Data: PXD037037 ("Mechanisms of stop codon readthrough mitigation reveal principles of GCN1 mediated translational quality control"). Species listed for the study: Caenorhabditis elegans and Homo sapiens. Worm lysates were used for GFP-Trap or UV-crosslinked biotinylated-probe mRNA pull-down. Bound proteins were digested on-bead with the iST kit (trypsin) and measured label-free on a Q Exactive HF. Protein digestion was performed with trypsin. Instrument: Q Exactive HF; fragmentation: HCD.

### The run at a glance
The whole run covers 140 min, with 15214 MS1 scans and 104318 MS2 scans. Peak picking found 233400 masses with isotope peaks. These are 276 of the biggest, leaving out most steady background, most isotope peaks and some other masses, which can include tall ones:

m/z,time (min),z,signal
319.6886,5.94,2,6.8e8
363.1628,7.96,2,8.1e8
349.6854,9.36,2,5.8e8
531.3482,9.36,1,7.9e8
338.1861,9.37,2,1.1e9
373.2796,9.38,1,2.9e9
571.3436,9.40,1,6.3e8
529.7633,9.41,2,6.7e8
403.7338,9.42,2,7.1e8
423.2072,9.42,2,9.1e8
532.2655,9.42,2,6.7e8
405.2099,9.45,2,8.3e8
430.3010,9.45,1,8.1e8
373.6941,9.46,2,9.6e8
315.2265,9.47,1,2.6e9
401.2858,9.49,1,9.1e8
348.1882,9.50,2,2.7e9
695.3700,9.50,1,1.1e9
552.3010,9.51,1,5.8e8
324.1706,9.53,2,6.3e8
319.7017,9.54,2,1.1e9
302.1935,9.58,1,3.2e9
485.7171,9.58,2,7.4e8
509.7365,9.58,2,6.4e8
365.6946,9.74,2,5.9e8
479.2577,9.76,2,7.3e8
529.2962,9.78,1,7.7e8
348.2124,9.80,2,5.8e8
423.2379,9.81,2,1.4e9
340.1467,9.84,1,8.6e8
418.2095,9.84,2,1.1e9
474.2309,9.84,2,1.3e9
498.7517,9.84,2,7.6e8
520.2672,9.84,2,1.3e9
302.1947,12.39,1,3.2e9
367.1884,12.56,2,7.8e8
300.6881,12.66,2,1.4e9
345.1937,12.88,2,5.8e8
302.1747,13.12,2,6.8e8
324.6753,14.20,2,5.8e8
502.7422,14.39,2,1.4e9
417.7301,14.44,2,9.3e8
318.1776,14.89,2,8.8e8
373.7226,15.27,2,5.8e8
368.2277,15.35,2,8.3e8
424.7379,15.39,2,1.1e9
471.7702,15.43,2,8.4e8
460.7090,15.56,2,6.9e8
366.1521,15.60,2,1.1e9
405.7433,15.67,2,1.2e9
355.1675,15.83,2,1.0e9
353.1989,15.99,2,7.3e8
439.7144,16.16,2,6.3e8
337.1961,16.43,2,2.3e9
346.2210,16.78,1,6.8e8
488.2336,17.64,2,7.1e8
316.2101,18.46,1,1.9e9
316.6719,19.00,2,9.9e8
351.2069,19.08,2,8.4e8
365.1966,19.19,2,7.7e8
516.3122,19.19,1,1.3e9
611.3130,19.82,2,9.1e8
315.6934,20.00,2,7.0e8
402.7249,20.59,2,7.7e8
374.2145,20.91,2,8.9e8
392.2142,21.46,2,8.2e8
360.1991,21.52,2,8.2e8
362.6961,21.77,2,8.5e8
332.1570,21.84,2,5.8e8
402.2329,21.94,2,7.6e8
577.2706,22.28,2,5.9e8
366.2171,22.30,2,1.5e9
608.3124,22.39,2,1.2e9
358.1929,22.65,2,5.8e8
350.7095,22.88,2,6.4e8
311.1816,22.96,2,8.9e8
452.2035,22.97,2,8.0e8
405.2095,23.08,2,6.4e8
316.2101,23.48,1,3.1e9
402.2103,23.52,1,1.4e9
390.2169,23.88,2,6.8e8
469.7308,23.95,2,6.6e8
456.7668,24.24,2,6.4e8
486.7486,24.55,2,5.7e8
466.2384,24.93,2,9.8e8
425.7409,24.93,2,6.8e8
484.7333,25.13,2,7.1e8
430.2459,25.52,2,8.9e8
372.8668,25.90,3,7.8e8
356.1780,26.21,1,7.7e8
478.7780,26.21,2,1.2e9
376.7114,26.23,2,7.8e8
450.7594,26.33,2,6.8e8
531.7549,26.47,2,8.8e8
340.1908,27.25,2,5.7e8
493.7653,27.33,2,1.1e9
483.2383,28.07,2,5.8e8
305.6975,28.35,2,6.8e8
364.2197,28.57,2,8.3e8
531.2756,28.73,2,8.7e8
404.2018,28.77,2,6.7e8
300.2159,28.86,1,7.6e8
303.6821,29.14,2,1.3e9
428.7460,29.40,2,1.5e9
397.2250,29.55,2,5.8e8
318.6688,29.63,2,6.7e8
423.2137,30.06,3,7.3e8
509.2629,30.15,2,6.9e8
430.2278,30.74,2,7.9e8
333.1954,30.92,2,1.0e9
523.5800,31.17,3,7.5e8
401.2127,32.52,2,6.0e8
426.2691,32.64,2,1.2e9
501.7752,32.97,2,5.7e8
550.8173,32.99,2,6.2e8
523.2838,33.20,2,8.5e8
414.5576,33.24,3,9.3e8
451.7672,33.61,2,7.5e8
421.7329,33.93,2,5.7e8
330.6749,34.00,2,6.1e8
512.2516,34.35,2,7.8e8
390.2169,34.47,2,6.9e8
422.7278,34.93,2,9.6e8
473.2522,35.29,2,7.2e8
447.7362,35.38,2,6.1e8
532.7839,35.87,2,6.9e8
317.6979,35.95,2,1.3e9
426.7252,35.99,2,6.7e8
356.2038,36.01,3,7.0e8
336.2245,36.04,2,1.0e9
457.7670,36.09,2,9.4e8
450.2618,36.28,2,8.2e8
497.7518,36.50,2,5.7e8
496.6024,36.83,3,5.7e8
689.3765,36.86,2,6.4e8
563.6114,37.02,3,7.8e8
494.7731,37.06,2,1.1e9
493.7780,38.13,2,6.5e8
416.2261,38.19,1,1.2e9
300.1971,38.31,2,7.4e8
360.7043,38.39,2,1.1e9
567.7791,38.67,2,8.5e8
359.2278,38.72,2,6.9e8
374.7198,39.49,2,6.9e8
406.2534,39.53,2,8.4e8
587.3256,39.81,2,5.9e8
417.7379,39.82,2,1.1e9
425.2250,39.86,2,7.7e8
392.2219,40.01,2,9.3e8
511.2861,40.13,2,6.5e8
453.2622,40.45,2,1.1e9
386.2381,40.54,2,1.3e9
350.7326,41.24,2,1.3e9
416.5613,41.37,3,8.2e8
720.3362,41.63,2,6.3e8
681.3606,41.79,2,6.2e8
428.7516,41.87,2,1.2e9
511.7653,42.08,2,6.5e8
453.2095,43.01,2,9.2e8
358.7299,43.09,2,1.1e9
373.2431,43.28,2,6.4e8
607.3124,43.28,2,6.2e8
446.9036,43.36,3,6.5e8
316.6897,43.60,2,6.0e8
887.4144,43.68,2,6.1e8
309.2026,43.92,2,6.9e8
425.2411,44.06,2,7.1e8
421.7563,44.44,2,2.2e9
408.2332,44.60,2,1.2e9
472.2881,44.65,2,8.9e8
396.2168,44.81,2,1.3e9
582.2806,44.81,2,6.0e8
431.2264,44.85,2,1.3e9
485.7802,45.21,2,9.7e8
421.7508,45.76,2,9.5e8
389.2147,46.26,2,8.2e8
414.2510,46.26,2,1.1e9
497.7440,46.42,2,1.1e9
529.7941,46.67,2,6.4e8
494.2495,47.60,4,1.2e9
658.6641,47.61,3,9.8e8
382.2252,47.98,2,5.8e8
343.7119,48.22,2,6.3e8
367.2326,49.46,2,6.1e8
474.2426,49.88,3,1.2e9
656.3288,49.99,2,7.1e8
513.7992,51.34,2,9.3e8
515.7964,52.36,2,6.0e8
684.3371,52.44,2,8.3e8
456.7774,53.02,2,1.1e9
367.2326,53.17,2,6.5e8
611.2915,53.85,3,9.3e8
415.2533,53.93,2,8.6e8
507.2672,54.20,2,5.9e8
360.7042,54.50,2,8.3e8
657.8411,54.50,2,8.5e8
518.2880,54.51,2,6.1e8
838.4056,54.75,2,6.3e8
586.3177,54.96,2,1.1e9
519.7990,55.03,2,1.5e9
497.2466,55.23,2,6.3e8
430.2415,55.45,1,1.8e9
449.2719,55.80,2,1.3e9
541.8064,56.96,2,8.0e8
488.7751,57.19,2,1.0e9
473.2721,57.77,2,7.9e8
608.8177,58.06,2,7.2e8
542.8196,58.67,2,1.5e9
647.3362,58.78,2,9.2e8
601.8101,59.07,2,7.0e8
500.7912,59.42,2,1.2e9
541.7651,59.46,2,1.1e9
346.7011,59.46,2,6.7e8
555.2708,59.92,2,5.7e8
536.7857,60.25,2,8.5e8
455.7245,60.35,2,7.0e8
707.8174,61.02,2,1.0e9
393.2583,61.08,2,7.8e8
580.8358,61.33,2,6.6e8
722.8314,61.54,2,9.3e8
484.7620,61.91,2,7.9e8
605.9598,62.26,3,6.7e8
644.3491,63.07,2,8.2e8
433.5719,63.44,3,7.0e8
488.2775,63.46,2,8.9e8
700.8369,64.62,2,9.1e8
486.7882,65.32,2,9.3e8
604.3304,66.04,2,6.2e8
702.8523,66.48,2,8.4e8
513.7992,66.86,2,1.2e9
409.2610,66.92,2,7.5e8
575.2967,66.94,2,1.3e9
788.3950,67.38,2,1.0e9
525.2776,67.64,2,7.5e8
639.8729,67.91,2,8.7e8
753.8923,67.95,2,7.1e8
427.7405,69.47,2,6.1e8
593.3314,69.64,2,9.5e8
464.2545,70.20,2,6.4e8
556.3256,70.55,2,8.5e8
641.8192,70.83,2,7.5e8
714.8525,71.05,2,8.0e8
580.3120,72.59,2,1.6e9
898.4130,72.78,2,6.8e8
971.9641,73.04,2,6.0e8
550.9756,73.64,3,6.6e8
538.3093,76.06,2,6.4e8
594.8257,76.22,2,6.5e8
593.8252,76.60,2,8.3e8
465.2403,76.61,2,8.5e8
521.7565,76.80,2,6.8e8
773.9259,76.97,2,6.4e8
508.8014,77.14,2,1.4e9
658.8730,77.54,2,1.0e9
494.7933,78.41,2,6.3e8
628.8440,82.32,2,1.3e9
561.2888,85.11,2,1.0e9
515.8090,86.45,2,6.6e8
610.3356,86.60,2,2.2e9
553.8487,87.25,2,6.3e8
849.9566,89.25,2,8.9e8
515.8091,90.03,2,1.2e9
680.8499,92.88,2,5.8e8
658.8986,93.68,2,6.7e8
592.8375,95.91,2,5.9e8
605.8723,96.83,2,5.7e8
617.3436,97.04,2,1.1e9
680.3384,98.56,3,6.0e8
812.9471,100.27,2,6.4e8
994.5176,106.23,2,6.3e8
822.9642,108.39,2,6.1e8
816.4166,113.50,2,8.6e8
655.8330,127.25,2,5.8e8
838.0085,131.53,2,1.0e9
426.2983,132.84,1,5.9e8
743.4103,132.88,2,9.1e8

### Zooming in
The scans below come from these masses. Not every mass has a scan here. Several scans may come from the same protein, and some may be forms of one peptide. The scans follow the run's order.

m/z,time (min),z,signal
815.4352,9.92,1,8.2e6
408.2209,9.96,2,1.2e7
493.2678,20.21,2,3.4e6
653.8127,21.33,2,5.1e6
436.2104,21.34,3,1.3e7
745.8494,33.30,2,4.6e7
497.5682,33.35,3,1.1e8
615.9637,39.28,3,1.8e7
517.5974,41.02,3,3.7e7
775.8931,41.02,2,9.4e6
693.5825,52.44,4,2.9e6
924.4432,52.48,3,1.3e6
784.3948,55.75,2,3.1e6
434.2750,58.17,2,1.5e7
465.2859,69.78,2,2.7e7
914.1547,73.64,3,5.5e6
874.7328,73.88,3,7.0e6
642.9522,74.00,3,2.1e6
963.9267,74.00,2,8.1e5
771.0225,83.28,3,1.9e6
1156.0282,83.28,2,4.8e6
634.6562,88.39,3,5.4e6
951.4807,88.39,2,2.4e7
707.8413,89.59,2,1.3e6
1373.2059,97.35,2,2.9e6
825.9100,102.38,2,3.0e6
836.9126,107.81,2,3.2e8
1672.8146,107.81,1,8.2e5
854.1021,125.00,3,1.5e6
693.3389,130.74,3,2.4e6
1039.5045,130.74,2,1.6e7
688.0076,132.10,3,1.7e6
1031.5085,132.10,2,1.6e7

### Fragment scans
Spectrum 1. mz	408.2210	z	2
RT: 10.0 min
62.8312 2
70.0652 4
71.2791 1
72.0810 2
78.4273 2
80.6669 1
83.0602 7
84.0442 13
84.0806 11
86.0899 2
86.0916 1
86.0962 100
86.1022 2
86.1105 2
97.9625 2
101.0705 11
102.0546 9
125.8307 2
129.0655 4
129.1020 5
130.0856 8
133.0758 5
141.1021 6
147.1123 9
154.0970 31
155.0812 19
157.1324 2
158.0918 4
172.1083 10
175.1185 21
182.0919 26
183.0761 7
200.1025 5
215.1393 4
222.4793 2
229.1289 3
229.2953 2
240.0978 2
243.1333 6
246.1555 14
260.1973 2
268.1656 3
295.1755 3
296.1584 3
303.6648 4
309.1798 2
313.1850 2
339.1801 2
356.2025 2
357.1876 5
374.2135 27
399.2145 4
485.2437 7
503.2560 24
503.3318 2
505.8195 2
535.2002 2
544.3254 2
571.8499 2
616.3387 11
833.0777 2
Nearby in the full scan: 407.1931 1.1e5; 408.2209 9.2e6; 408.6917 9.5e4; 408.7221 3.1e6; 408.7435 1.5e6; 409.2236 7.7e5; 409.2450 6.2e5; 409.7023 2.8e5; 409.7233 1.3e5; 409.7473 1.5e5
Fragment ions: y1 175.1185 | y2 246.1555 | y3 374.2135 | y4 503.2560 | y5 616.3387 | b2 200.1025 | b3 313.1850 | y1-NH3 158.0918 | y2-NH3 229.1289 | y3-H2O 356.2025 | y3-NH3 357.1876 | y4-H2O 485.2437 | b2-H2O 182.0919 | b2-NH3 183.0761 | b3-H2O 295.1755 | b3-NH3 296.1584 | a1 101.0705 | a2 172.1083 | parent-H2O 2+ 399.2145 | int. LE-CO 215.1393 | int. LE 243.1333 | E-H2O immonium 84.0442 | L/I immonium 86.0962 | E immonium 102.0546
Match: QALEQAR, probability 99%
Protein: Small ribosomal subunit protein mS26 (MRPS26, Q9BYN8, Homo sapiens)

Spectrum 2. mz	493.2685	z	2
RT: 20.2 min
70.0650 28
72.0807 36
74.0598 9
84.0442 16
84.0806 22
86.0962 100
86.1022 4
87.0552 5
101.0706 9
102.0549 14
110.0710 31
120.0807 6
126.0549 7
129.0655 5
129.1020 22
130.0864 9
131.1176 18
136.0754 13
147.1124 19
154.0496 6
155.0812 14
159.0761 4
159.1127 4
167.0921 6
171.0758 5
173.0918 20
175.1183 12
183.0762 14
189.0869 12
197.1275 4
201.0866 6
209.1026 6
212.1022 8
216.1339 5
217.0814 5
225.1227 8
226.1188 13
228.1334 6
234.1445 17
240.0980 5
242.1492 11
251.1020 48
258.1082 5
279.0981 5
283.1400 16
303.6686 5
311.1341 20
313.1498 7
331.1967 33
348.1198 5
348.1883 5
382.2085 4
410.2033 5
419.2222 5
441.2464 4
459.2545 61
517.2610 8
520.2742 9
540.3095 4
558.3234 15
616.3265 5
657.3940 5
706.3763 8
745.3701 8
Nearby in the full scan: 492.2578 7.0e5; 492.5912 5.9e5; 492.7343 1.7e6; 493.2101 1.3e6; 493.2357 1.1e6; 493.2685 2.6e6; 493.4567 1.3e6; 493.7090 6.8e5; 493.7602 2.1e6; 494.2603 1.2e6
Fragment ions: y1 147.1124 | y2 234.1445 | y4 459.2545 | y5 558.3234 | y6 657.3940 | b2 201.0866 | b3 258.1082 | y1-H2O 129.1020 | y1-NH3 130.0864 | y2-H2O 216.1339 | y4-H2O 441.2464 | y5-H2O 540.3095 | b2-H2O 183.0762 | b3-H2O 240.0980 | b4-H2O 311.1341 | b5-H2O 410.2033 | a1 102.0549 | a2 173.0918 | int. GAV 228.1334 | int. PQS 313.1498 | P immonium 70.0650 | V immonium 72.0807 | E-H2O immonium 84.0442 | K-NH3 immonium 84.0806 | Q immonium 101.0706
Match: EAGAVVPQSK, probability 99%
Protein: Junctophilin-1 (JPH1, Q9HDC5, Homo sapiens)
Likely also present: DYSVTANSK (2+), giving b2 279.0981 | y3 348.1883 | y4 419.2222 | y5 520.2742 | y7 706.3763

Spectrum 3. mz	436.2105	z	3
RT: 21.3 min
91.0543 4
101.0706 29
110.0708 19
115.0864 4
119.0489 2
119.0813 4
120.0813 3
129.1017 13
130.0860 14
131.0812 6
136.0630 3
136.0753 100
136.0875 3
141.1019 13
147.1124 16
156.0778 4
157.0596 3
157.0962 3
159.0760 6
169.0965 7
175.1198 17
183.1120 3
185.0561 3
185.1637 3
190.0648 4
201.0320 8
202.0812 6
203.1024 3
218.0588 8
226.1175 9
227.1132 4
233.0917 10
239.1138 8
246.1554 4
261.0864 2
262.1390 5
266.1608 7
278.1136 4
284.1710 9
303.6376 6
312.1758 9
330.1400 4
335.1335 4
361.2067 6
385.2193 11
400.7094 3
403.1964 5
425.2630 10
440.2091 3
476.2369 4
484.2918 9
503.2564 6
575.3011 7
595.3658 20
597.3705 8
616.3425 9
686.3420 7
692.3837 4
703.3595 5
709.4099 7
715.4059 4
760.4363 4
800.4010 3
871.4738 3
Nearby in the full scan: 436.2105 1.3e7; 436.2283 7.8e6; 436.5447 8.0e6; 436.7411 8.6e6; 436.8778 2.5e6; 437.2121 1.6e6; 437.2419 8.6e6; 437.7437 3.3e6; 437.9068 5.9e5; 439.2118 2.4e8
Fragment ions: y1 147.1124 | y2 284.1710 | y3 385.2193 | y4 484.2918 | y5 597.3705 | y6 760.4363 | b2 218.0588 | y1-H2O 129.1017 | y1-NH3 130.0860 | y2-H2O 266.1608 | y7-NH3 871.4738 | a2 190.0648 | int. SNQ 330.1400 | Q immonium 101.0706 | H immonium 110.0708 | Y immonium 136.0753
Match: GC[Carbamidomethyl]SNQYLVTHK, probability 99%
Protein: Beta-1,3-galactosyltransferase 6 (B3GALT6, Q96L58, Homo sapiens)
Likely also present: YNGLIHR (2+), giving y1 175.1198 | b2 278.1136 | y2 312.1758 | b3 335.1335 | y3 425.2630 | y5 595.3658 | y6 709.4099

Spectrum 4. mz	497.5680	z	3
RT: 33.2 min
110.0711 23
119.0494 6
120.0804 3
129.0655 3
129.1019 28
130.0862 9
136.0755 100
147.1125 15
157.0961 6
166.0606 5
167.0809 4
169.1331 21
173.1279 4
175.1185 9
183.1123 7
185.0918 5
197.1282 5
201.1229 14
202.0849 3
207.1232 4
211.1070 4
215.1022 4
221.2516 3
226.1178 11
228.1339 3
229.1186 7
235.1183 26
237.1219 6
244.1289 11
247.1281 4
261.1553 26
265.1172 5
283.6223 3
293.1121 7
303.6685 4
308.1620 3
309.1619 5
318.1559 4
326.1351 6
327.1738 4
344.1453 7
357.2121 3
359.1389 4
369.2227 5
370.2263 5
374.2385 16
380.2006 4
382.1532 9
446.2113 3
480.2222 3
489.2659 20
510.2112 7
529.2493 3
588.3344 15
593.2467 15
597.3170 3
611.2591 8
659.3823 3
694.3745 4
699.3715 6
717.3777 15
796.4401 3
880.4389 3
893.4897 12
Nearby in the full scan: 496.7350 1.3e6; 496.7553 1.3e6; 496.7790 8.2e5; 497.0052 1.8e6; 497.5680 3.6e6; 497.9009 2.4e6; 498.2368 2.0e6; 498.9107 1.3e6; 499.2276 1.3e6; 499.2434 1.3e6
Fragment ions: y1 147.1125 | y2 261.1553 | y3 374.2385 | y4 489.2659 | y5 588.3344 | y6 717.3777 | y7 880.4389 | b2 235.1183 | b3 382.1532 | b4 510.2112 | b5 611.2591 | y1-H2O 129.1019 | y1-NH3 130.0862 | y2-NH3 244.1289 | y3-NH3 357.2121 | y6-H2O 699.3715 | b3-CH4SO 318.1559 | b4-CH4SO 446.2113 | b5-H2O 593.2467 | a2 207.1232 | int. EV-CO 201.1229 | int. EV-H2O 211.1070 | int. VD 215.1022 | int. LN 228.1339 | int. EV 229.1186 | int. TY-CO 237.1219 | int. TY 265.1172 | int. YE 293.1121 | int. EVD-H2O 326.1351 | int. EVD 344.1453 | H immonium 110.0711 | Y immonium 136.0755
Match: PHM[Oxidation]QTYEVDLNK, probability 99%
Protein: Succinate dehydrogenase [ubiquinone] iron-sulfur subunit, mitochondrial (SDHB, P21912, Homo sapiens)

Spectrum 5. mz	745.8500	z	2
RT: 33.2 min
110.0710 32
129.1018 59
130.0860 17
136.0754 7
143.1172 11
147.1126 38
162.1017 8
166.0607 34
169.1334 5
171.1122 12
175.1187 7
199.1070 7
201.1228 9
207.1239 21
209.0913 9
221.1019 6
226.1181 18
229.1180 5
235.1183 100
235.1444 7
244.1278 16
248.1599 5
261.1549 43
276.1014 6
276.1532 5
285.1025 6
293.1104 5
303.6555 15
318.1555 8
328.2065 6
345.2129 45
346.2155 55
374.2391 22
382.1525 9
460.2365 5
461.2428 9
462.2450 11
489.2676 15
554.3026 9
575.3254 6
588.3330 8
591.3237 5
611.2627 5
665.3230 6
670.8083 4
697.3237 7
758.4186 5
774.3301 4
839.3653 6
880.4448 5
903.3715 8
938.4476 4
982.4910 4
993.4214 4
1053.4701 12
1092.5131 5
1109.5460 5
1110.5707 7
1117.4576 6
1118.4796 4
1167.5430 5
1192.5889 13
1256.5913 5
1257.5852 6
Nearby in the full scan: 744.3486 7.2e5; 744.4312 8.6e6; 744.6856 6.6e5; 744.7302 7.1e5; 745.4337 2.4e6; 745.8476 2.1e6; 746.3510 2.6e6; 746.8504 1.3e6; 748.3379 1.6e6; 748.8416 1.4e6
Same neutral mass as scan 4, in a different charge state and at about the same time. Shared peaks include scan 4's b3, b5, y1, y2, y3, y4, y5 and y7.
Fragment ions: y1 147.1126 | y2 261.1549 | y3 374.2391 | y4 489.2676 | y5 588.3330 | y7 880.4448 | y9 1109.5460 | y10 1256.5913 | y11 2+ 697.3237 | b2 235.1183 | b3 382.1525 | b5 611.2627 | b6 774.3301 | b7 903.3715 | b9 1117.4576 | y1-H2O 129.1018 | y1-NH3 130.0860 | y2-NH3 244.1278 | y9-NH3 1092.5131 | y10-CH4SO 1192.5889 | y11-CH4SO 2+ 665.3230 | b3-CH4SO 318.1555 | b7-CH4SO 839.3653 | a2 207.1239 | int. EV-CO 201.1228 | int. EV 229.1180 | int. M[Oxidation]Q 276.1014 | int. HM[Oxidation] 285.1025 | int. YE 293.1104 | H immonium 110.0710 | Y immonium 136.0754 | y10 isotope 1257.5852
Match: PHM[Oxidation]QTYEVDLNK, probability 99%
Protein: Succinate dehydrogenase [ubiquinone] iron-sulfur subunit, mitochondrial (SDHB, P21912, Homo sapiens)

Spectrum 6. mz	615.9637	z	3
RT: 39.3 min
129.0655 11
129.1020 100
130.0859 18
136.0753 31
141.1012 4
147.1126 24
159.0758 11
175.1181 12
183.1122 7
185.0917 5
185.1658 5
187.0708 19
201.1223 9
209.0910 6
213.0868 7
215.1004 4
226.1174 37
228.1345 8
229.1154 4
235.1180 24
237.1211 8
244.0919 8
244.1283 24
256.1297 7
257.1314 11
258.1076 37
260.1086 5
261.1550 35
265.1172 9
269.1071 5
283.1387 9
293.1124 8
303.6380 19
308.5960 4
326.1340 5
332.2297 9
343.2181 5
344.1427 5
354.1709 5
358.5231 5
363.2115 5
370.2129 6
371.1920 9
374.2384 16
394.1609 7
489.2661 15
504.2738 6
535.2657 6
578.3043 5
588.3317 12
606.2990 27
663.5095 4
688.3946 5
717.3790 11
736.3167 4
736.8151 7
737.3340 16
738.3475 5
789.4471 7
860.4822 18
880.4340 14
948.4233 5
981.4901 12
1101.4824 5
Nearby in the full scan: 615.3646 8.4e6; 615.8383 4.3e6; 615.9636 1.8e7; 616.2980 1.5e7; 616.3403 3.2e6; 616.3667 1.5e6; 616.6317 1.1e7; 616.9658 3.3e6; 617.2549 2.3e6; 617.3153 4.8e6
Against scan 5, the neutral mass is about 355.18 Da heavier. Recurring here: scan 5's y1, y2, y3, y4, y5 and y7. Moved by the same mass: that scan's b3 to 737.3340 (b7 here).
Fragment ions: y1 147.1126 | y2 261.1550 | y3 374.2384 | y4 489.2661 | y5 588.3317 | y6 717.3790 | y7 880.4340 | y8 981.4901 | b2 129.0655 | b3 244.0919 | b6 606.2990 | b7 737.3340 | b13 2+ 736.8151 | y1-H2O 129.1020 | y1-NH3 130.0859 | y2-NH3 244.1283 | b4-H2O 354.1709 | b5-H2O 2+ 226.1174 | b9-H2O 948.4233 | a6 578.3043 | int. EV-CO 201.1223 | int. VD 215.1004 | int. LN 228.1345 | int. EV 229.1154 | int. PH 235.1180 | int. TY-CO 237.1211 | int. TY 265.1172 | int. HM 269.1071 | int. YE 293.1124 | int. EVD-H2O 326.1340 | int. EVD 344.1427 | int. KPH 363.2115 | int. TYE 394.1609 | Y immonium 136.0753
Match: AGDKPHMQTYEVDLNK, probability 99%
Protein: Succinate dehydrogenase [ubiquinone] iron-sulfur subunit, mitochondrial (SDHB, P21912, Homo sapiens)

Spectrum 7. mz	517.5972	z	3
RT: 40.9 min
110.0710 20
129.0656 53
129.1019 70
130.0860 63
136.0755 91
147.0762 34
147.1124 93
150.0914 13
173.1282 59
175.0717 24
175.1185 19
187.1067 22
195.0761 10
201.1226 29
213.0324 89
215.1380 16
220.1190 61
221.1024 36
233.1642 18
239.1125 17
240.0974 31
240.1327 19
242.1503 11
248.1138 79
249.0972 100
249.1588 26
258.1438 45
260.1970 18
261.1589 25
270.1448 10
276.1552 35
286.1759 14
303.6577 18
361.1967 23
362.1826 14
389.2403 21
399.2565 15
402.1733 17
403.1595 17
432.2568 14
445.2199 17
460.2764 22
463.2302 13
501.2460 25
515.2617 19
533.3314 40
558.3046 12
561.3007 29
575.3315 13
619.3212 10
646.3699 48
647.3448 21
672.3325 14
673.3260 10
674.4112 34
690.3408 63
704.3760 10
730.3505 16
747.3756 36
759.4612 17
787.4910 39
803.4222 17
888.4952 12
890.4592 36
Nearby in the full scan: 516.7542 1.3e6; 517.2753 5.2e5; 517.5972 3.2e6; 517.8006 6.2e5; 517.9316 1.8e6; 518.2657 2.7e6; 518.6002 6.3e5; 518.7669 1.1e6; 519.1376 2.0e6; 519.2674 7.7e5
Fragment ions: y1 147.1124 | y2 276.1552 | y3 432.2568 | y4 561.3007 | y5 690.3408 | y6 803.4222 | y7 890.4592 | y1-H2O 129.1019 | y1-NH3 130.0860 | y2-H2O 258.1438 | y5-H2O 672.3325 | y8-NH3 2+ 501.2460 | b2-H2O 239.1125 | b2-NH3 240.0974 | b3-H2O 402.1733 | b3-NH3 403.1595 | b4-H2O 515.2617 | b6-H2O 730.3505 | Y immonium 136.0755
Match: QQYLQSIEEREK, probability 99%
Protein: Succinate dehydrogenase [ubiquinone] iron-sulfur subunit, mitochondrial (SDHB, P21912, Homo sapiens)

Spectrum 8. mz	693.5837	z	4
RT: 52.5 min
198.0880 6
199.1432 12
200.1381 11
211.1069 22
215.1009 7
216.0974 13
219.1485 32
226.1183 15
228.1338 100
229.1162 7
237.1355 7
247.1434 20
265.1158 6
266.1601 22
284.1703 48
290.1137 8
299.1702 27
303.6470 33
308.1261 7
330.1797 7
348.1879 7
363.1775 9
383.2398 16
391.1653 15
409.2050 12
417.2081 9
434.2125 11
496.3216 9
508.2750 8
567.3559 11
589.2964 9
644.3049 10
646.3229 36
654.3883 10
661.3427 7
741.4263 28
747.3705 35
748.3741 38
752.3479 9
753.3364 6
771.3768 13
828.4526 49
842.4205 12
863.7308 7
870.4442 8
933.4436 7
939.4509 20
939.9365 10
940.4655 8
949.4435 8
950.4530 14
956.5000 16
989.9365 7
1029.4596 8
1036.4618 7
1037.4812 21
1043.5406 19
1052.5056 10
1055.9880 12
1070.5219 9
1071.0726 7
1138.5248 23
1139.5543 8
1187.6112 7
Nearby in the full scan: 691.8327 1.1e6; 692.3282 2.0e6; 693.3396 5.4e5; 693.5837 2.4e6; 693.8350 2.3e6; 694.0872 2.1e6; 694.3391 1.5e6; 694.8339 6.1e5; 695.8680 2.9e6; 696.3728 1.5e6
Fragment ions: y2 284.1703 | y3 383.2398 | y4 496.3216 | y5 567.3559 | y6 654.3883 | y7 741.4263 | y8 828.4526 | y9 956.5000 | y10 1043.5406 | y12 1187.6112 | y21 2+ 1055.9880 | b2 228.1338 | b3 299.1702 | b6 661.3427 | b23 2+ 1138.5248 | y2-H2O 266.1601 | b2-NH3 211.1069 | b6-NH3 644.3049 | b10-NH3 1052.5056 | a2 200.1381 | int. SQ-H2O 198.0880 | int. VD 215.1009 | int. SQ 216.0974 | int. PQ 226.1183 | int. VE 229.1162 | int. VH 237.1355 | int. PQH 363.1775 | int. PPVD 409.2050 | int. APQH 434.2125 | int. PPVDV 508.2750
Match: LNAPQHPPVDVEDGDGSSQSSSALVHK, probability 99%
Protein: Junctophilin-1 (JPH1, Q9HDC5, Homo sapiens)

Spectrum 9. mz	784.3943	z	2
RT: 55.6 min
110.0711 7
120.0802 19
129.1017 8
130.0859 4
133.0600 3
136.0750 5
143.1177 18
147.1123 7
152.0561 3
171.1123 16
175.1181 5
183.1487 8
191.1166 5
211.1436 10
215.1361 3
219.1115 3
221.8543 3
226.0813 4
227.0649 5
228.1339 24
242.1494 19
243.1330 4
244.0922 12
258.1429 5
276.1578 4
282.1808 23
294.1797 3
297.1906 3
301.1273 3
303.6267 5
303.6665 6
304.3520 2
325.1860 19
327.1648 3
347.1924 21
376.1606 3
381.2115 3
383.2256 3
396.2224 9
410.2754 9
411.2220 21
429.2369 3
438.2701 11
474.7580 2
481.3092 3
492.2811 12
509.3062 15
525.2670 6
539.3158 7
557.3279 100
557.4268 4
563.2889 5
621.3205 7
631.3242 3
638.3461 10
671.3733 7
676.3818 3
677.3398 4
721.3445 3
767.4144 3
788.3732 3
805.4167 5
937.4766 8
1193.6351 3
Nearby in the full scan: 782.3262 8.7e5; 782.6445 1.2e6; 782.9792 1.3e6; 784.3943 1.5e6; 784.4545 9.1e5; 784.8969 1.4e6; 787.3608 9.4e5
Fragment ions: nothing assigned
Match: no confident match

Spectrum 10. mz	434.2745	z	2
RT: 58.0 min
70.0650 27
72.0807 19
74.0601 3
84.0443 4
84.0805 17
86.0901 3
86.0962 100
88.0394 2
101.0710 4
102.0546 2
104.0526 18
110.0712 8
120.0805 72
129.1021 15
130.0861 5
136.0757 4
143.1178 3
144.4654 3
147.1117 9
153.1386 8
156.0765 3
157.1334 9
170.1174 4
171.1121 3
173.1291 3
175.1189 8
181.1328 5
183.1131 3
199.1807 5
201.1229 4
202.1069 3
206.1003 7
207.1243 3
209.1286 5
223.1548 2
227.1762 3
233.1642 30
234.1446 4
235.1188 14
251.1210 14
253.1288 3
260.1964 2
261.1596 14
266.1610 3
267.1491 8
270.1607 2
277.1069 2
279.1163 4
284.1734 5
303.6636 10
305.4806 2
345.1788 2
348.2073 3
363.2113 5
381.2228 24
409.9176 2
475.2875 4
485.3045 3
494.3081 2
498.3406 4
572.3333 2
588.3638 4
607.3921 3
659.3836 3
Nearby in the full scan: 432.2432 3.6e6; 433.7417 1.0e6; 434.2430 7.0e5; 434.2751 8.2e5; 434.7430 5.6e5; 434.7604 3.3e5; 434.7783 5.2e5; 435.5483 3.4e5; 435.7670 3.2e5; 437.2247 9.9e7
Fragment ions: y1 147.1117 | y2 284.1734 | y3 381.2228 | y4 494.3081 | y5 607.3921 | b2 261.1596 | y1-H2O 129.1021 | y1-NH3 130.0861 | y2-H2O 266.1610 | y2-NH3 267.1491 | y3-H2O 363.2113 | a2 233.1642 | int. LL-CO 199.1807 | int. PH-CO 207.1243 | int. LL 227.1762 | int. PH 235.1188 | P immonium 70.0650 | K-NH3 immonium 84.0805 | L/I immonium 86.0962 | H immonium 110.0712 | F immonium 120.0805
Match: LFLLPHK, probability 99%
Protein: FACT complex subunit SSRP1 (SSRP1, Q08945, Homo sapiens)

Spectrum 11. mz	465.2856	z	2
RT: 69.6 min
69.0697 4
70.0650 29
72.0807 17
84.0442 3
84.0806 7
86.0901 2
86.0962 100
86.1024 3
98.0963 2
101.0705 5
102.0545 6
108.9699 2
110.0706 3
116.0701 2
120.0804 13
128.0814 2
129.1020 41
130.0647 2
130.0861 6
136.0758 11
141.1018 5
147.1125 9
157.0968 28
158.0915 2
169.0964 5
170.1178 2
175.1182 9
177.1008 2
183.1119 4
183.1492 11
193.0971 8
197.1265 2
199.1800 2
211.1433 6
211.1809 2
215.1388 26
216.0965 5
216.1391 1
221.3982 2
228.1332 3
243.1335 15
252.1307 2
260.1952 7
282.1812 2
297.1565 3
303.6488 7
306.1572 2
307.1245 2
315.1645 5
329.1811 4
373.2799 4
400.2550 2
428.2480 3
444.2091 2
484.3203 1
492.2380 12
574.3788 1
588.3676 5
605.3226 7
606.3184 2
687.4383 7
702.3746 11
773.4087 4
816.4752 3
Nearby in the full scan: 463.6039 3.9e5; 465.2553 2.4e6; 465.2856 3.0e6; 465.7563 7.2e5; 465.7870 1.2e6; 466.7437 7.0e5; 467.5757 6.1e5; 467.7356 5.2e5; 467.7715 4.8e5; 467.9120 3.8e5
Fragment ions: y1 147.1125 | y2 260.1952 | y3 373.2799 | y5 588.3676 | y6 687.4383 | y7 816.4752 | b2 243.1335 | y1-H2O 129.1020 | y1-NH3 130.0861 | a2 215.1388 | int. VSQ-H2O 297.1565 | int. VSQ 315.1645 | int. SQL 329.1811 | int. VSQL 428.2480 | int. EVSQ 444.2091 | V immonium 72.0807 | E-H2O immonium 84.0442 | K-NH3 immonium 84.0806 | L/I immonium 86.0962 | Q immonium 101.0705 | E immonium 102.0545
Match: IEVSQLLK, probability 50%; LEVSQILK, probability 50%
Protein: Aldehyde oxidase (AOX1, Q06278, Homo sapiens) (or a close relative)

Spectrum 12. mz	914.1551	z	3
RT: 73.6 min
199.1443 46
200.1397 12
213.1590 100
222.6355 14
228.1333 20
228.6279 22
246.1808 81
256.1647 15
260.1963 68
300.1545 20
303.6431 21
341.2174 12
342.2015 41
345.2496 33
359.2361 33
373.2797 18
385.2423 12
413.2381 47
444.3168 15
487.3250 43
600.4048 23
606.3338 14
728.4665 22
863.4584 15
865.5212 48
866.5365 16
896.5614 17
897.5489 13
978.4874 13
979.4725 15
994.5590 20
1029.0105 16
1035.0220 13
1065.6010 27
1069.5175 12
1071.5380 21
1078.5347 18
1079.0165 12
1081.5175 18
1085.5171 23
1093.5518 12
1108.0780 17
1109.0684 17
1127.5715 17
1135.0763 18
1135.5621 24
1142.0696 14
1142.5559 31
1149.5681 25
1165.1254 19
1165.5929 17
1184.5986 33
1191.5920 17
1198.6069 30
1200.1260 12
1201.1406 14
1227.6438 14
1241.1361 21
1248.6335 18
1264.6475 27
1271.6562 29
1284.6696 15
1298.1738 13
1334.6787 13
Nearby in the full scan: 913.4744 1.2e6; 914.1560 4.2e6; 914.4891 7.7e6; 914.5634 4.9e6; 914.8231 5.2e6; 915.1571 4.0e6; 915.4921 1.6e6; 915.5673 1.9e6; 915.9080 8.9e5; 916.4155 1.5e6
Fragment ions: y2 260.1963 | y3 373.2797 | y21 2+ 1264.6475 | b2 213.1590 | b21 2+ 1241.1361 | y14-H2O 2+ 863.4584 | y19-NH3 2+ 1135.0763
Match: IVIEPSNLMDSVEREHSRQFILK, probability 10%; DILADVVQKLPEEK[Carboxymethyl]TQMYHALLK, probability 10%; DILADVVQK[Carboxymethyl]LPEEKTQMYHALLK, probability 10%

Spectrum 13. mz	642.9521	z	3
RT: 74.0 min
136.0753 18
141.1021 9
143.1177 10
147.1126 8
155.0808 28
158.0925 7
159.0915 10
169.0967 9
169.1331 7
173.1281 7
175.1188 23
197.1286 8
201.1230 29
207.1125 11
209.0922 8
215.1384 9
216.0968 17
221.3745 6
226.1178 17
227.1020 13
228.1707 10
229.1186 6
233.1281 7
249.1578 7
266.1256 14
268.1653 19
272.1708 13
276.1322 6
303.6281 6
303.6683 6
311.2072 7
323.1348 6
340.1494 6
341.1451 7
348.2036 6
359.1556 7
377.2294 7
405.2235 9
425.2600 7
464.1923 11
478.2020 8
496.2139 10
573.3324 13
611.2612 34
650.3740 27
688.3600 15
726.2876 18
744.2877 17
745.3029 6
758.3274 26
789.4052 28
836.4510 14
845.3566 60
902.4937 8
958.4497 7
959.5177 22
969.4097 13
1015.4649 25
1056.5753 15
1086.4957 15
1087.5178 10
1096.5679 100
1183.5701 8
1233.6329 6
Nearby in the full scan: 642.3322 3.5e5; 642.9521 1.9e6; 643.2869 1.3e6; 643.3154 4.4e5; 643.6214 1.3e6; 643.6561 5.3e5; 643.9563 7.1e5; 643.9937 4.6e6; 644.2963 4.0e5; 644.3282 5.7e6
Fragment ions: y1 175.1188 | y3 464.1923 | y4 611.2612 | y5 758.3274 | y6 845.3566 | y7 958.4497 | y8 1015.4649 | y9 1086.4957 | b2 266.1256 | b4 496.2139 | b9 969.4097 | y1-NH3 158.0925 | b4-H2O 478.2020 | b6-H2O 726.2876 | int. PAG 226.1178 | int. QET-H2O 341.1451 | int. QET 359.1556
Match: HQETM[Oxidation]TPAGLSFFQ[Deamidated]C[Carbamidomethyl]R, probability 99%
Protein: Large ribosomal subunit protein mL38 (MRPL38, Q96DV4, Homo sapiens)

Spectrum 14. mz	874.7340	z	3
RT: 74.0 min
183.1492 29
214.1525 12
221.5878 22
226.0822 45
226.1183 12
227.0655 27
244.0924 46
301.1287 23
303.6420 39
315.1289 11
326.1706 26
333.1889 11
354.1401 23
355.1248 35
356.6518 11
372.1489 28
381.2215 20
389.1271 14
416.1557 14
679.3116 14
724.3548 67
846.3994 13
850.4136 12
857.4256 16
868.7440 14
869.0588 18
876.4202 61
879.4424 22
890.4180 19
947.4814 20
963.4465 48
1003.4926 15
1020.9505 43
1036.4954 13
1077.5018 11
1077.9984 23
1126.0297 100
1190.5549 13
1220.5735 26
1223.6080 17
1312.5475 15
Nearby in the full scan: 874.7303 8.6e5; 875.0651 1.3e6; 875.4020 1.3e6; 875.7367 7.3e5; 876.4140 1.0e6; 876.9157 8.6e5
Fragment ions: y8 1036.4954 | y10 1220.5735 | y12 2+ 724.3548 | y14 2+ 846.3994 | y16 2+ 963.4465 | y17 2+ 1020.9505 | y18 2+ 1077.5018 | y19 2+ 1126.0297 | b2 244.0924 | b3 372.1489 | b2-H2O 226.0822 | b2-NH3 227.0655 | b3-H2O 354.1401 | b3-NH3 355.1248 | b6-H2O 679.3116 | parent-H2O 3+ 868.7440 | parent-NH3 3+ 869.0588 | int. QP 226.1183 | int. PID 326.1706 | y18 2+ isotope 1077.9984
Match: QDQPIDFSEDARPSPC[Carbamidomethyl]YQLAQ[Deamidated]R, probability 45%; QDQPIDFSEDARPSPC[Carbamidomethyl]YQ[Deamidated]LAQR, probability 40%
Protein: Large ribosomal subunit protein mL38 (MRPL38, Q96DV4, Homo sapiens)

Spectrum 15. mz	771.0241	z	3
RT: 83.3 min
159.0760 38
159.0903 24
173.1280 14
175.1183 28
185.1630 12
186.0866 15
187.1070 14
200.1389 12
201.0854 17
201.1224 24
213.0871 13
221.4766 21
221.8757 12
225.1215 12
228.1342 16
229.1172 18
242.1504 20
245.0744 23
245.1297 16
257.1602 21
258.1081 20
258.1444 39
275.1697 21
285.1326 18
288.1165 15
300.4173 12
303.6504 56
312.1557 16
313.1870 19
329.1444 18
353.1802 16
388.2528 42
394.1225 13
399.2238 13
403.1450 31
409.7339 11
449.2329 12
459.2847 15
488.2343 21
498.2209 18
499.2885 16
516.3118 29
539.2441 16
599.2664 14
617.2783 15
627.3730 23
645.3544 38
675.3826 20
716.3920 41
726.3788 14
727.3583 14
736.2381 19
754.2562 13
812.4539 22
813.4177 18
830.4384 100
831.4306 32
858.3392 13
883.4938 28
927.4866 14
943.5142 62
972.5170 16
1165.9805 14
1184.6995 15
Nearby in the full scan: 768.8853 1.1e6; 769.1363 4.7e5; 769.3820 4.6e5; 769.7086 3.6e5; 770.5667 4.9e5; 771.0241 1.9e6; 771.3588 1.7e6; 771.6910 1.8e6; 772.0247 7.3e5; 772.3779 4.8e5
Fragment ions: y2 275.1697 | y3 388.2528 | y4 516.3118 | y5 645.3544 | y6 716.3920 | y7 830.4384 | y8 943.5142 | b2 159.0760 | b3 288.1165 | b4 403.1450 | b6 617.2783 | y2-H2O 257.1602 | y2-NH3 258.1444 | y4-NH3 499.2885 | y7-NH3 813.4177 | b5-H2O 498.2209 | b6-H2O 599.2664 | b9-H2O 858.3392 | int. AEQ 329.1444 | int. YDD 394.1225
Match: SAEDLTDGSYDDVLNAEQLQK, probability 99%
Protein: a variant or close relative of Armadillo repeat-containing protein 10 (ARMC10, Q8N2F6, Homo sapiens)

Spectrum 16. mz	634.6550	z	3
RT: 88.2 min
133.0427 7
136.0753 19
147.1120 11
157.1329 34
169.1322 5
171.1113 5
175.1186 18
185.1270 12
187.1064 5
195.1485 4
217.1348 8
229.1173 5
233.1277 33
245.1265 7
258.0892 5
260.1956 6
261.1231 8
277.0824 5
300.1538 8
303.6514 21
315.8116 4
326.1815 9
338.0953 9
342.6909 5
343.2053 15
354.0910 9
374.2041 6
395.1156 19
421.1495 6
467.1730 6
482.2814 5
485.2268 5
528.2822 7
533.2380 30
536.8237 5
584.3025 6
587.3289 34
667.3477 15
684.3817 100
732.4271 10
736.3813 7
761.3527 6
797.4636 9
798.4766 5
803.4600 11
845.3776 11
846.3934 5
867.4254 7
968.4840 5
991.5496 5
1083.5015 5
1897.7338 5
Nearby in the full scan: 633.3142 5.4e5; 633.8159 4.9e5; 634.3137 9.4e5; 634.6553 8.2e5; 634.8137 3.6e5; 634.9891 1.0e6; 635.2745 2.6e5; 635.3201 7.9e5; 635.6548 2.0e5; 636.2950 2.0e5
Fragment ions: y1 175.1186 | y3 343.2053 | y5 587.3289 | y6 684.3817 | y6 2+ 342.6909 | y7 797.4636 | b2 171.1113 | b3 300.1538 | b5 485.2268 | b6 584.3025 | b8 845.3776 | y3-NH3 326.1815 | b7-H2O 667.3477 | int. PY-CO 233.1277 | int. PF 245.1265 | int. C[Carbamidomethyl]P 258.0892 | int. PY 261.1231 | int. PYL 374.2041 | int. C[Carbamidomethyl]PY 421.1495 | C(cam) immonium 133.0427 | Y immonium 136.0753
Match: VAEGQVTC[Carbamidomethyl]PYLPPFPAR, probability 99%
Protein: Large ribosomal subunit protein mL38 (MRPL38, Q96DV4, Homo sapiens)

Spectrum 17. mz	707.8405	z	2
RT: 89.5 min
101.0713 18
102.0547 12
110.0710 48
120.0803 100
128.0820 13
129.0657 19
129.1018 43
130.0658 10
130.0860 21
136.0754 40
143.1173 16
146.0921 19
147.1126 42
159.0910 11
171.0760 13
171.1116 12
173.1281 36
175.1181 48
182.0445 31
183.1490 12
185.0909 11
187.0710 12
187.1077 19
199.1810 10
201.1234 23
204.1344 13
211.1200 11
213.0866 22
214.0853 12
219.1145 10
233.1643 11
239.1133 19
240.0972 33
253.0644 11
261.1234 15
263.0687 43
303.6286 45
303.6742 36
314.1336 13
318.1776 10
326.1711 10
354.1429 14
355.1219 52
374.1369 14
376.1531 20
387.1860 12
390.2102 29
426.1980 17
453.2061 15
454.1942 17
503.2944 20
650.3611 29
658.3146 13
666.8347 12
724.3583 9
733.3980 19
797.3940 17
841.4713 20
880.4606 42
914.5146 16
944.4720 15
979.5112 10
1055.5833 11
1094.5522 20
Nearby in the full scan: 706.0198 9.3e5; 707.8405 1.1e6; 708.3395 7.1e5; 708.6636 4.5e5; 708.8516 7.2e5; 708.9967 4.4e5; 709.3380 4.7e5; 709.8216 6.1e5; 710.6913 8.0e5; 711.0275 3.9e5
Fragment ions: y1 175.1181 | y3 390.2102 | y4 503.2944 | y5 650.3611 | y6 797.3940 | y7 944.4720 | y6-CH4SO 733.3980 | b2-H2O 239.1133 | b2-NH3 240.0972 | b3-H2O 354.1429 | b3-NH3 355.1219 | b4-H2O 453.2061 | b4-NH3 454.1942 | a1 101.0713 | F immonium 120.0803
Match: QQDVFM[Oxidation]FLTNR, probability 99%
Protein: Procollagen-lysine,2-oxoglutarate 5-dioxygenase 1 (PLOD1, Q02809, Homo sapiens)

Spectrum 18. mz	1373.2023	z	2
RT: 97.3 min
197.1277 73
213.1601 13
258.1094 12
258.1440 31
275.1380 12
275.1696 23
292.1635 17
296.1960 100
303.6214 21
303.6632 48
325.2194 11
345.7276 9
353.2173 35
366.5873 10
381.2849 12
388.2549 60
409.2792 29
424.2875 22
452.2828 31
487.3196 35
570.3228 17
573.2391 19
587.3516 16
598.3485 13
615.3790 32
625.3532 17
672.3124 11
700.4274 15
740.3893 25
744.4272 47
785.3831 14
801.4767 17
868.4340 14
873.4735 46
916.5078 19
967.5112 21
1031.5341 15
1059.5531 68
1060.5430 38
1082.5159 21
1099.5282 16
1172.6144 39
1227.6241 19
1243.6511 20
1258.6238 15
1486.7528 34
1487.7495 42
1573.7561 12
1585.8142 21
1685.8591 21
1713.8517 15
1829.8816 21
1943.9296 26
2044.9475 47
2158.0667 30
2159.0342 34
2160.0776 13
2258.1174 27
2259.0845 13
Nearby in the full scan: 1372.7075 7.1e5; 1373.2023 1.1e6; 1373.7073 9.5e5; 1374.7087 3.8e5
Fragment ions: y2 275.1696 | y3 388.2549 | y4 487.3196 | y5 615.3790 | y6 744.4272 | y7 873.4735 | y8 1059.5531 | y9 1172.6144 | y10 1243.6511 | y12 1486.7528 | y13 1585.8142 | y14 1713.8517 | y16 1943.9296 | y17 2044.9475 | y18 2158.0667 | b2 292.1635 | b5 587.3516 | b6 700.4274 | b7 801.4767 | b8 916.5078 | b9 1031.5341 | b15 1685.8591 | b19 2258.1174 | y2-NH3 258.1440 | y5-NH3 598.3485 | b2-NH3 275.1380 | b5-NH3 570.3228 | int. PV 197.1277 | int. VL 213.1601 | int. PVV 296.1960 | int. KPV 325.2194 | int. PVVL 409.2792 | int. KPVV 424.2875 | int. PVVLTD 625.3532 | y12 isotope 1487.7495
Match: YKPVVLTDDQVDQALWEEQVLQK via the M+1 peak, probability 50%; YKPVVLTDDQ[Deamidated]VDQALWEEQVLQK, probability 35%; YKPVVLTDDQVDQ[Deamidated]ALWEEQVLQK, probability 5%
Protein: Mitochondrial import inner membrane translocase subunit Tim29 (TIMM29, Q9BSF4, Homo sapiens)

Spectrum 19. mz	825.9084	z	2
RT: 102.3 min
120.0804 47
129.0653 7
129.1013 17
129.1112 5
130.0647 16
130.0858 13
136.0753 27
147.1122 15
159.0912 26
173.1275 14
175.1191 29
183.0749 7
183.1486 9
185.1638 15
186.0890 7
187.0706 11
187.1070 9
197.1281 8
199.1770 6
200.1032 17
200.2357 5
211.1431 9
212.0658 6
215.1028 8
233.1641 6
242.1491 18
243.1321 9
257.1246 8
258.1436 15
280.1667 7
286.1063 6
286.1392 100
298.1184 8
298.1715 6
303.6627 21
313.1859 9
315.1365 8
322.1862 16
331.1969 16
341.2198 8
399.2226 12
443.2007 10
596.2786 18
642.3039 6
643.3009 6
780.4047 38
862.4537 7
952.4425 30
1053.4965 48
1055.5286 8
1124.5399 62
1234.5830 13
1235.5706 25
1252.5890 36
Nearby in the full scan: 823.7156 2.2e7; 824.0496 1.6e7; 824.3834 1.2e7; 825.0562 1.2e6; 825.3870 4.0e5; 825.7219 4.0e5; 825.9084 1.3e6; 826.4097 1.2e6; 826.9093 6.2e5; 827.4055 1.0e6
Fragment ions: nothing assigned
Match: no reliable match

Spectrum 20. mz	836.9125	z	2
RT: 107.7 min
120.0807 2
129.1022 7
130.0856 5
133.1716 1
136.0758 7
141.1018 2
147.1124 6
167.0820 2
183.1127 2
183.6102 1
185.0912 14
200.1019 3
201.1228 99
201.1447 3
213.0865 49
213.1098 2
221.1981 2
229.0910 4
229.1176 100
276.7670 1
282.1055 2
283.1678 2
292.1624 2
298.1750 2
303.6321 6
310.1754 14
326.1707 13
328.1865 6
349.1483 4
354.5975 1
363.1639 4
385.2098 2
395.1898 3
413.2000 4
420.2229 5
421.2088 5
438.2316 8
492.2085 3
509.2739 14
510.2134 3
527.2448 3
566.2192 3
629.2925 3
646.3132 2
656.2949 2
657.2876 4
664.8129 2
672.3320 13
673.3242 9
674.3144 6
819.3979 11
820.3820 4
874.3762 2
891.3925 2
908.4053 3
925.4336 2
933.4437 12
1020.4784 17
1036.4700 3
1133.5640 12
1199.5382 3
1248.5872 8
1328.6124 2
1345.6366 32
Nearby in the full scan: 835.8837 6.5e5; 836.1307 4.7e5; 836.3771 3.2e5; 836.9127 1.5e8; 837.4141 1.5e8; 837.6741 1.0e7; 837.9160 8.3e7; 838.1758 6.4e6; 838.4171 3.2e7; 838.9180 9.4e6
Fragment ions: y1 147.1124 | y2 310.1754 | y3 438.2316 | y4 509.2739 | y5 672.3320 | y6 819.3979 | y7 933.4437 | y8 1020.4784 | y9 1133.5640 | y10 1248.5872 | y11 1345.6366 | y11 2+ 673.3242 | b2 229.1176 | b3 328.1865 | y1-H2O 129.1022 | y1-NH3 130.0856 | y2-H2O 292.1624 | y3-H2O 420.2229 | y3-NH3 421.2088 | y11-NH3 1328.6124 | y11-NH3 2+ 664.8129 | a2 201.1228 | int. PD-CO 185.0912 | int. AQ 200.1019 | int. PD 213.0865 | int. PDL 326.1707 | int. SNF 349.1483 | int. YAQ 363.1639 | int. PDLS 413.2000 | int. PDLSN 527.2448 | int. PDLSNF 674.3144 | F immonium 120.0807 | Y immonium 136.0758
Match: DLVPDLSNFYAQYK, probability 99%
Protein: Succinate dehydrogenase [ubiquinone] iron-sulfur subunit, mitochondrial (SDHB, P21912, Homo sapiens)

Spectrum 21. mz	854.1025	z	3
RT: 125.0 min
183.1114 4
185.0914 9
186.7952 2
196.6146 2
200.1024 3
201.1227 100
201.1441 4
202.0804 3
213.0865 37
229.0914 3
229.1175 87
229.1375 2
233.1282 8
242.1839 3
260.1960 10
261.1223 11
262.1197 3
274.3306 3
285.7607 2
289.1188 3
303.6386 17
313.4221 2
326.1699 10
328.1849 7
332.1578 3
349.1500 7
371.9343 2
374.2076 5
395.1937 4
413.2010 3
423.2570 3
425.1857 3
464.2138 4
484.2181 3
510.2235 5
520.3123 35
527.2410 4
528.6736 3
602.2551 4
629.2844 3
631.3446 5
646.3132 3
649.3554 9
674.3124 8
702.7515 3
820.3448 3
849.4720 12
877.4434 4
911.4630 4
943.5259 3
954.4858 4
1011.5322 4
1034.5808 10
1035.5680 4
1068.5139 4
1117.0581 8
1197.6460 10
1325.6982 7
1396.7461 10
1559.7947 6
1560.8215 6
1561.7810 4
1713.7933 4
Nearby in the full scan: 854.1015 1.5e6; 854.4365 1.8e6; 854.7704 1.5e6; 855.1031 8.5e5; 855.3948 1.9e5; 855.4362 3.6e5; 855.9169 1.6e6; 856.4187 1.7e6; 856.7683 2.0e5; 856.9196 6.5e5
Against scan 20, the neutral mass is about 887.48 Da heavier. The peaks in common include that scan's b2 and b3. Moved by the same mass: scan 20's y1 to 1034.5808 (y8 here), y2 to 1197.6460 (y9 here), y3 to 1325.6982 (y10 here), y4 to 1396.7461 (y11 here), y5 to 1559.7947 (y12 here).
Fragment ions: y2 260.1960 | y3 423.2570 | y4 520.3123 | y5 649.3554 | y7 849.4720 | y8 1034.5808 | y9 1197.6460 | y10 1325.6982 | y11 1396.7461 | y12 1559.7947 | y15 2+ 954.4858 | y18 2+ 1117.0581 | b2 229.1175 | b3 328.1849 | y2-H2O 242.1839 | y5-H2O 631.3446 | a2 201.1227 | int. PD-CO 185.0914 | int. AQ 200.1024 | int. SN 202.0804 | int. PD 213.0865 | int. PY-CO 233.1282 | int. PY 261.1223 | int. NF 262.1197 | int. PDL 326.1699 | int. SNF 349.1500 | int. PYL 374.2076 | int. PDLS 413.2010 | int. PDLSN 527.2410 | int. PDLSNF 674.3124
Match: DLVPDLSNFYAQYK[Carbamidomethyl]SIEPYLK, probability 90%
Protein: Succinate dehydrogenase [ubiquinone] iron-sulfur subunit, mitochondrial (SDHB, P21912, Homo sapiens)

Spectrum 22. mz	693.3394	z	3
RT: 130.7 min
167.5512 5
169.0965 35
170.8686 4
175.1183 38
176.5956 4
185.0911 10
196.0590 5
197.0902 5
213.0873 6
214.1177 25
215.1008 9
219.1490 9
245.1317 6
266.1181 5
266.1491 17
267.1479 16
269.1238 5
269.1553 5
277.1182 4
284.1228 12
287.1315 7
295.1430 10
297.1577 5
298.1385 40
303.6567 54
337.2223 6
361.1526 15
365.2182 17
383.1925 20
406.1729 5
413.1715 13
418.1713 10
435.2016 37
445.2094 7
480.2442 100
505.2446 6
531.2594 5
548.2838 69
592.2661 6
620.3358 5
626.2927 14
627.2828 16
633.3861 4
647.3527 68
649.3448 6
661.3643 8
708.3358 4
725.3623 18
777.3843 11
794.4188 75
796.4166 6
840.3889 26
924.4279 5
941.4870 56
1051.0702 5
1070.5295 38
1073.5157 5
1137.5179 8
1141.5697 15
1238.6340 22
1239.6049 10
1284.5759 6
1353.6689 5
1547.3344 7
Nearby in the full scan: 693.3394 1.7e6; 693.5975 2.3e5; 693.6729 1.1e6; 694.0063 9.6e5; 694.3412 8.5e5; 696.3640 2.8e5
Fragment ions: y1 175.1183 | y3 435.2016 | y4 548.2838 | y5 647.3527 | y6 794.4188 | y7 941.4870 | y8 1070.5295 | y9 1141.5697 | b2 214.1177 | b3 361.1526 | b6 626.2927 | b7 725.3623 | b8 840.3889 | b11 1137.5179 | y2-NH3 287.1315 | y3-NH3 418.1713 | y4-NH3 531.2594 | y16-NH3 2+ 924.4279 | b2-NH3 197.0902 | b7-CH4SO 661.3643 | b7-NH3 708.3358 | b11-CH4SO 1073.5157 | int. PA 169.0965 | int. DP-CO 185.0911 | int. DP 213.0873 | int. VD 215.1008 | int. LM 245.1317 | int. PPA 266.1491 | int. FF-CO 267.1479 | int. EF 277.1182 | int. DPA 284.1228 | int. FF 295.1430 | int. PAE 298.1385 | int. PPAV 365.2182 | int. PAVD 383.1925 | int. PAEF 445.2094 | int. PPAVD 480.2442
Match: VNM[Oxidation]PPAVDPAEFFVLMER, probability 99%
Protein: Small ribosomal subunit protein mS26 (MRPS26, Q9BYN8, Homo sapiens)

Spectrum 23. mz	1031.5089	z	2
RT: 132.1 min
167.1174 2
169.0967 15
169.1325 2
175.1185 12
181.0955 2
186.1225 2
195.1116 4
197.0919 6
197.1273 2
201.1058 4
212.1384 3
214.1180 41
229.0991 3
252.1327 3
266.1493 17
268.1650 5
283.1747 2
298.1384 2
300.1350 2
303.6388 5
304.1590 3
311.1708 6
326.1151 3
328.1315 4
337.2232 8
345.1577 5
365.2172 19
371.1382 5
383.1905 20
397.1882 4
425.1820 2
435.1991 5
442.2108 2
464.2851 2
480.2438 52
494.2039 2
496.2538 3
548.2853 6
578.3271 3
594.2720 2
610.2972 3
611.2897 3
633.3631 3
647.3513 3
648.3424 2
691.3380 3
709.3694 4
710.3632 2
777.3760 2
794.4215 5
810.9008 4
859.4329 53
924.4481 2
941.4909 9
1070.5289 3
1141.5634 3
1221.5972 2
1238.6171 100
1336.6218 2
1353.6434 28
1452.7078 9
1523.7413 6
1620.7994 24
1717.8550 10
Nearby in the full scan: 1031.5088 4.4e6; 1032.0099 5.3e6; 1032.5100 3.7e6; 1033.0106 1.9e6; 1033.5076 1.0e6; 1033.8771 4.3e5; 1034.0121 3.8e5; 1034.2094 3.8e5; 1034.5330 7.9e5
Relative to scan 22, the neutral mass is about 15.99 Da lighter. Recurring here: that scan's y1, y3, y4, y5, y6, y7, y8 and y9. Shifted by that mass: that scan's b3 to 345.1577, b6 to 610.2972, b7 to 709.3694.
Fragment ions: y1 175.1185 | y2 304.1590 | y3 435.1991 | y4 548.2853 | y5 647.3513 | y6 794.4215 | y7 941.4909 | y8 1070.5289 | y9 1141.5634 | y10 1238.6171 | y11 1353.6434 | y12 1452.7078 | y13 1523.7413 | y14 1620.7994 | y14 2+ 810.9008 | y15 1717.8550 | y15 2+ 859.4329 | b2 214.1180 | b3 345.1577 | b4 442.2108 | b6 610.2972 | b7 709.3694 | y7-NH3 924.4481 | y10-NH3 1221.5972 | y11-NH3 1336.6218 | b2-NH3 197.0919 | b3-NH3 328.1315 | b4-NH3 425.1820 | a2 186.1225 | int. PP-CO 167.1174 | int. PA 169.0967 | int. PP 195.1116 | int. MP-CO 201.1058 | int. MP 229.0991 | int. PPA 266.1493 | int. PAV 268.1650 | int. PAE 298.1384 | int. PPAV 365.2172 | int. PAVD 383.1905 | int. MPPA 397.1882 | int. PPAVD 480.2438 | int. PAEFFV 691.3380
Match: VNMPPAVDPAEFFVLMER, probability 99%
Protein: Small ribosomal subunit protein mS26 (MRPS26, Q9BYN8, Homo sapiens)

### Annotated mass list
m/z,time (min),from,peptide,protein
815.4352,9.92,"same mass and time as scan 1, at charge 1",QALEQAR,MRPS26
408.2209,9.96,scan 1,QALEQAR,MRPS26
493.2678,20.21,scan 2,EAGAVVPQSK,JPH1
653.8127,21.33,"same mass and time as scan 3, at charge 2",GC[Carbamidomethyl]SNQYLVTHK,B3GALT6
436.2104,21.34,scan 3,GC[Carbamidomethyl]SNQYLVTHK,B3GALT6
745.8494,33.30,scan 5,PHM[Oxidation]QTYEVDLNK,SDHB
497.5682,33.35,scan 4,PHM[Oxidation]QTYEVDLNK,SDHB
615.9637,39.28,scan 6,AGDKPHMQTYEVDLNK,SDHB
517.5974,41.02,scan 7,QQYLQSIEEREK,SDHB
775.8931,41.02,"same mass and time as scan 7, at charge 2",QQYLQSIEEREK,SDHB
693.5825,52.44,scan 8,LNAPQHPPVDVEDGDGSSQSSSALVHK,JPH1
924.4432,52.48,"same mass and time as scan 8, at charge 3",LNAPQHPPVDVEDGDGSSQSSSALVHK,JPH1
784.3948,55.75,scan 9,unlabelled,-
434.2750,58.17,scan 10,LFLLPHK,SSRP1
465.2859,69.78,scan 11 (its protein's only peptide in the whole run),IEVSQLLK (I or L uncertain),AOX1 (or a close relative) (rests on one peptide)
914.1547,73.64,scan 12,IVIEPSNLMDSVEREHSRQFILK (only a guess),-
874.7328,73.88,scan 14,QDQPIDFSEDARPSPC[Carbamidomethyl]YQLAQ[Deamidated]R (site uncertain),MRPL38
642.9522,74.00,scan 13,HQETM[Oxidation]TPAGLSFFQ[Deamidated]C[Carbamidomethyl]R,MRPL38
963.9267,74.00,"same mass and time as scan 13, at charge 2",HQETM[Oxidation]TPAGLSFFQ[Deamidated]C[Carbamidomethyl]R,MRPL38
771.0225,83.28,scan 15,SAEDLTDGSYDDVLNAEQLQK,a variant or close relative of ARMC10
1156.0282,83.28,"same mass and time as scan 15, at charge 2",SAEDLTDGSYDDVLNAEQLQK,a variant or close relative of ARMC10
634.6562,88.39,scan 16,VAEGQVTC[Carbamidomethyl]PYLPPFPAR,MRPL38
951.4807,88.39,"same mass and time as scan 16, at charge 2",VAEGQVTC[Carbamidomethyl]PYLPPFPAR,MRPL38
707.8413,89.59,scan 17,QQDVFM[Oxidation]FLTNR,PLOD1
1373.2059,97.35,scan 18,YKPVVLTDDQVDQALWEEQVLQK via the M+1 peak (modification uncertain),TIMM29
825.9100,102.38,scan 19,unlabelled,-
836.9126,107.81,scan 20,DLVPDLSNFYAQYK,SDHB
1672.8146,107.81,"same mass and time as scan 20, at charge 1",DLVPDLSNFYAQYK,SDHB
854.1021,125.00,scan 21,DLVPDLSNFYAQYK[Carbamidomethyl]SIEPYLK,SDHB
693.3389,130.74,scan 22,VNM[Oxidation]PPAVDPAEFFVLMER,MRPS26
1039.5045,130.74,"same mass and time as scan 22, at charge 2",VNM[Oxidation]PPAVDPAEFFVLMER,MRPS26
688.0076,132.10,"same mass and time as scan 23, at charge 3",VNMPPAVDPAEFFVLMER,MRPS26
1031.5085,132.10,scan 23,VNMPPAVDPAEFFVLMER,MRPS26

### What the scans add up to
- Scans 1, 22 and 23: 2 peptides of Small ribosomal subunit protein mS26 (MRPS26, Q9BYN8, Homo sapiens). These scans cover residues 42-59 and 135-141 of its 205 residues.
- Scans 2 and 8: 2 peptides of Junctophilin-1 (JPH1, Q9HDC5, Homo sapiens). These scans cover residues 522-531 and 557-583 of its 661 residues.
- Scans 4, 5, 6, 7, 20 and 21: 5 peptides of Succinate dehydrogenase [ubiquinone] iron-sulfur subunit, mitochondrial (SDHB, P21912, Homo sapiens). These scans cover residues 52-67, 138-158 and 168-179 of its 280 residues.
- Scans 13, 14 and 16: 3 peptides of Large ribosomal subunit protein mL38 (MRPL38, Q96DV4, Homo sapiens). These scans cover residues 245-261, 275-296 and 307-322 of its 380 residues.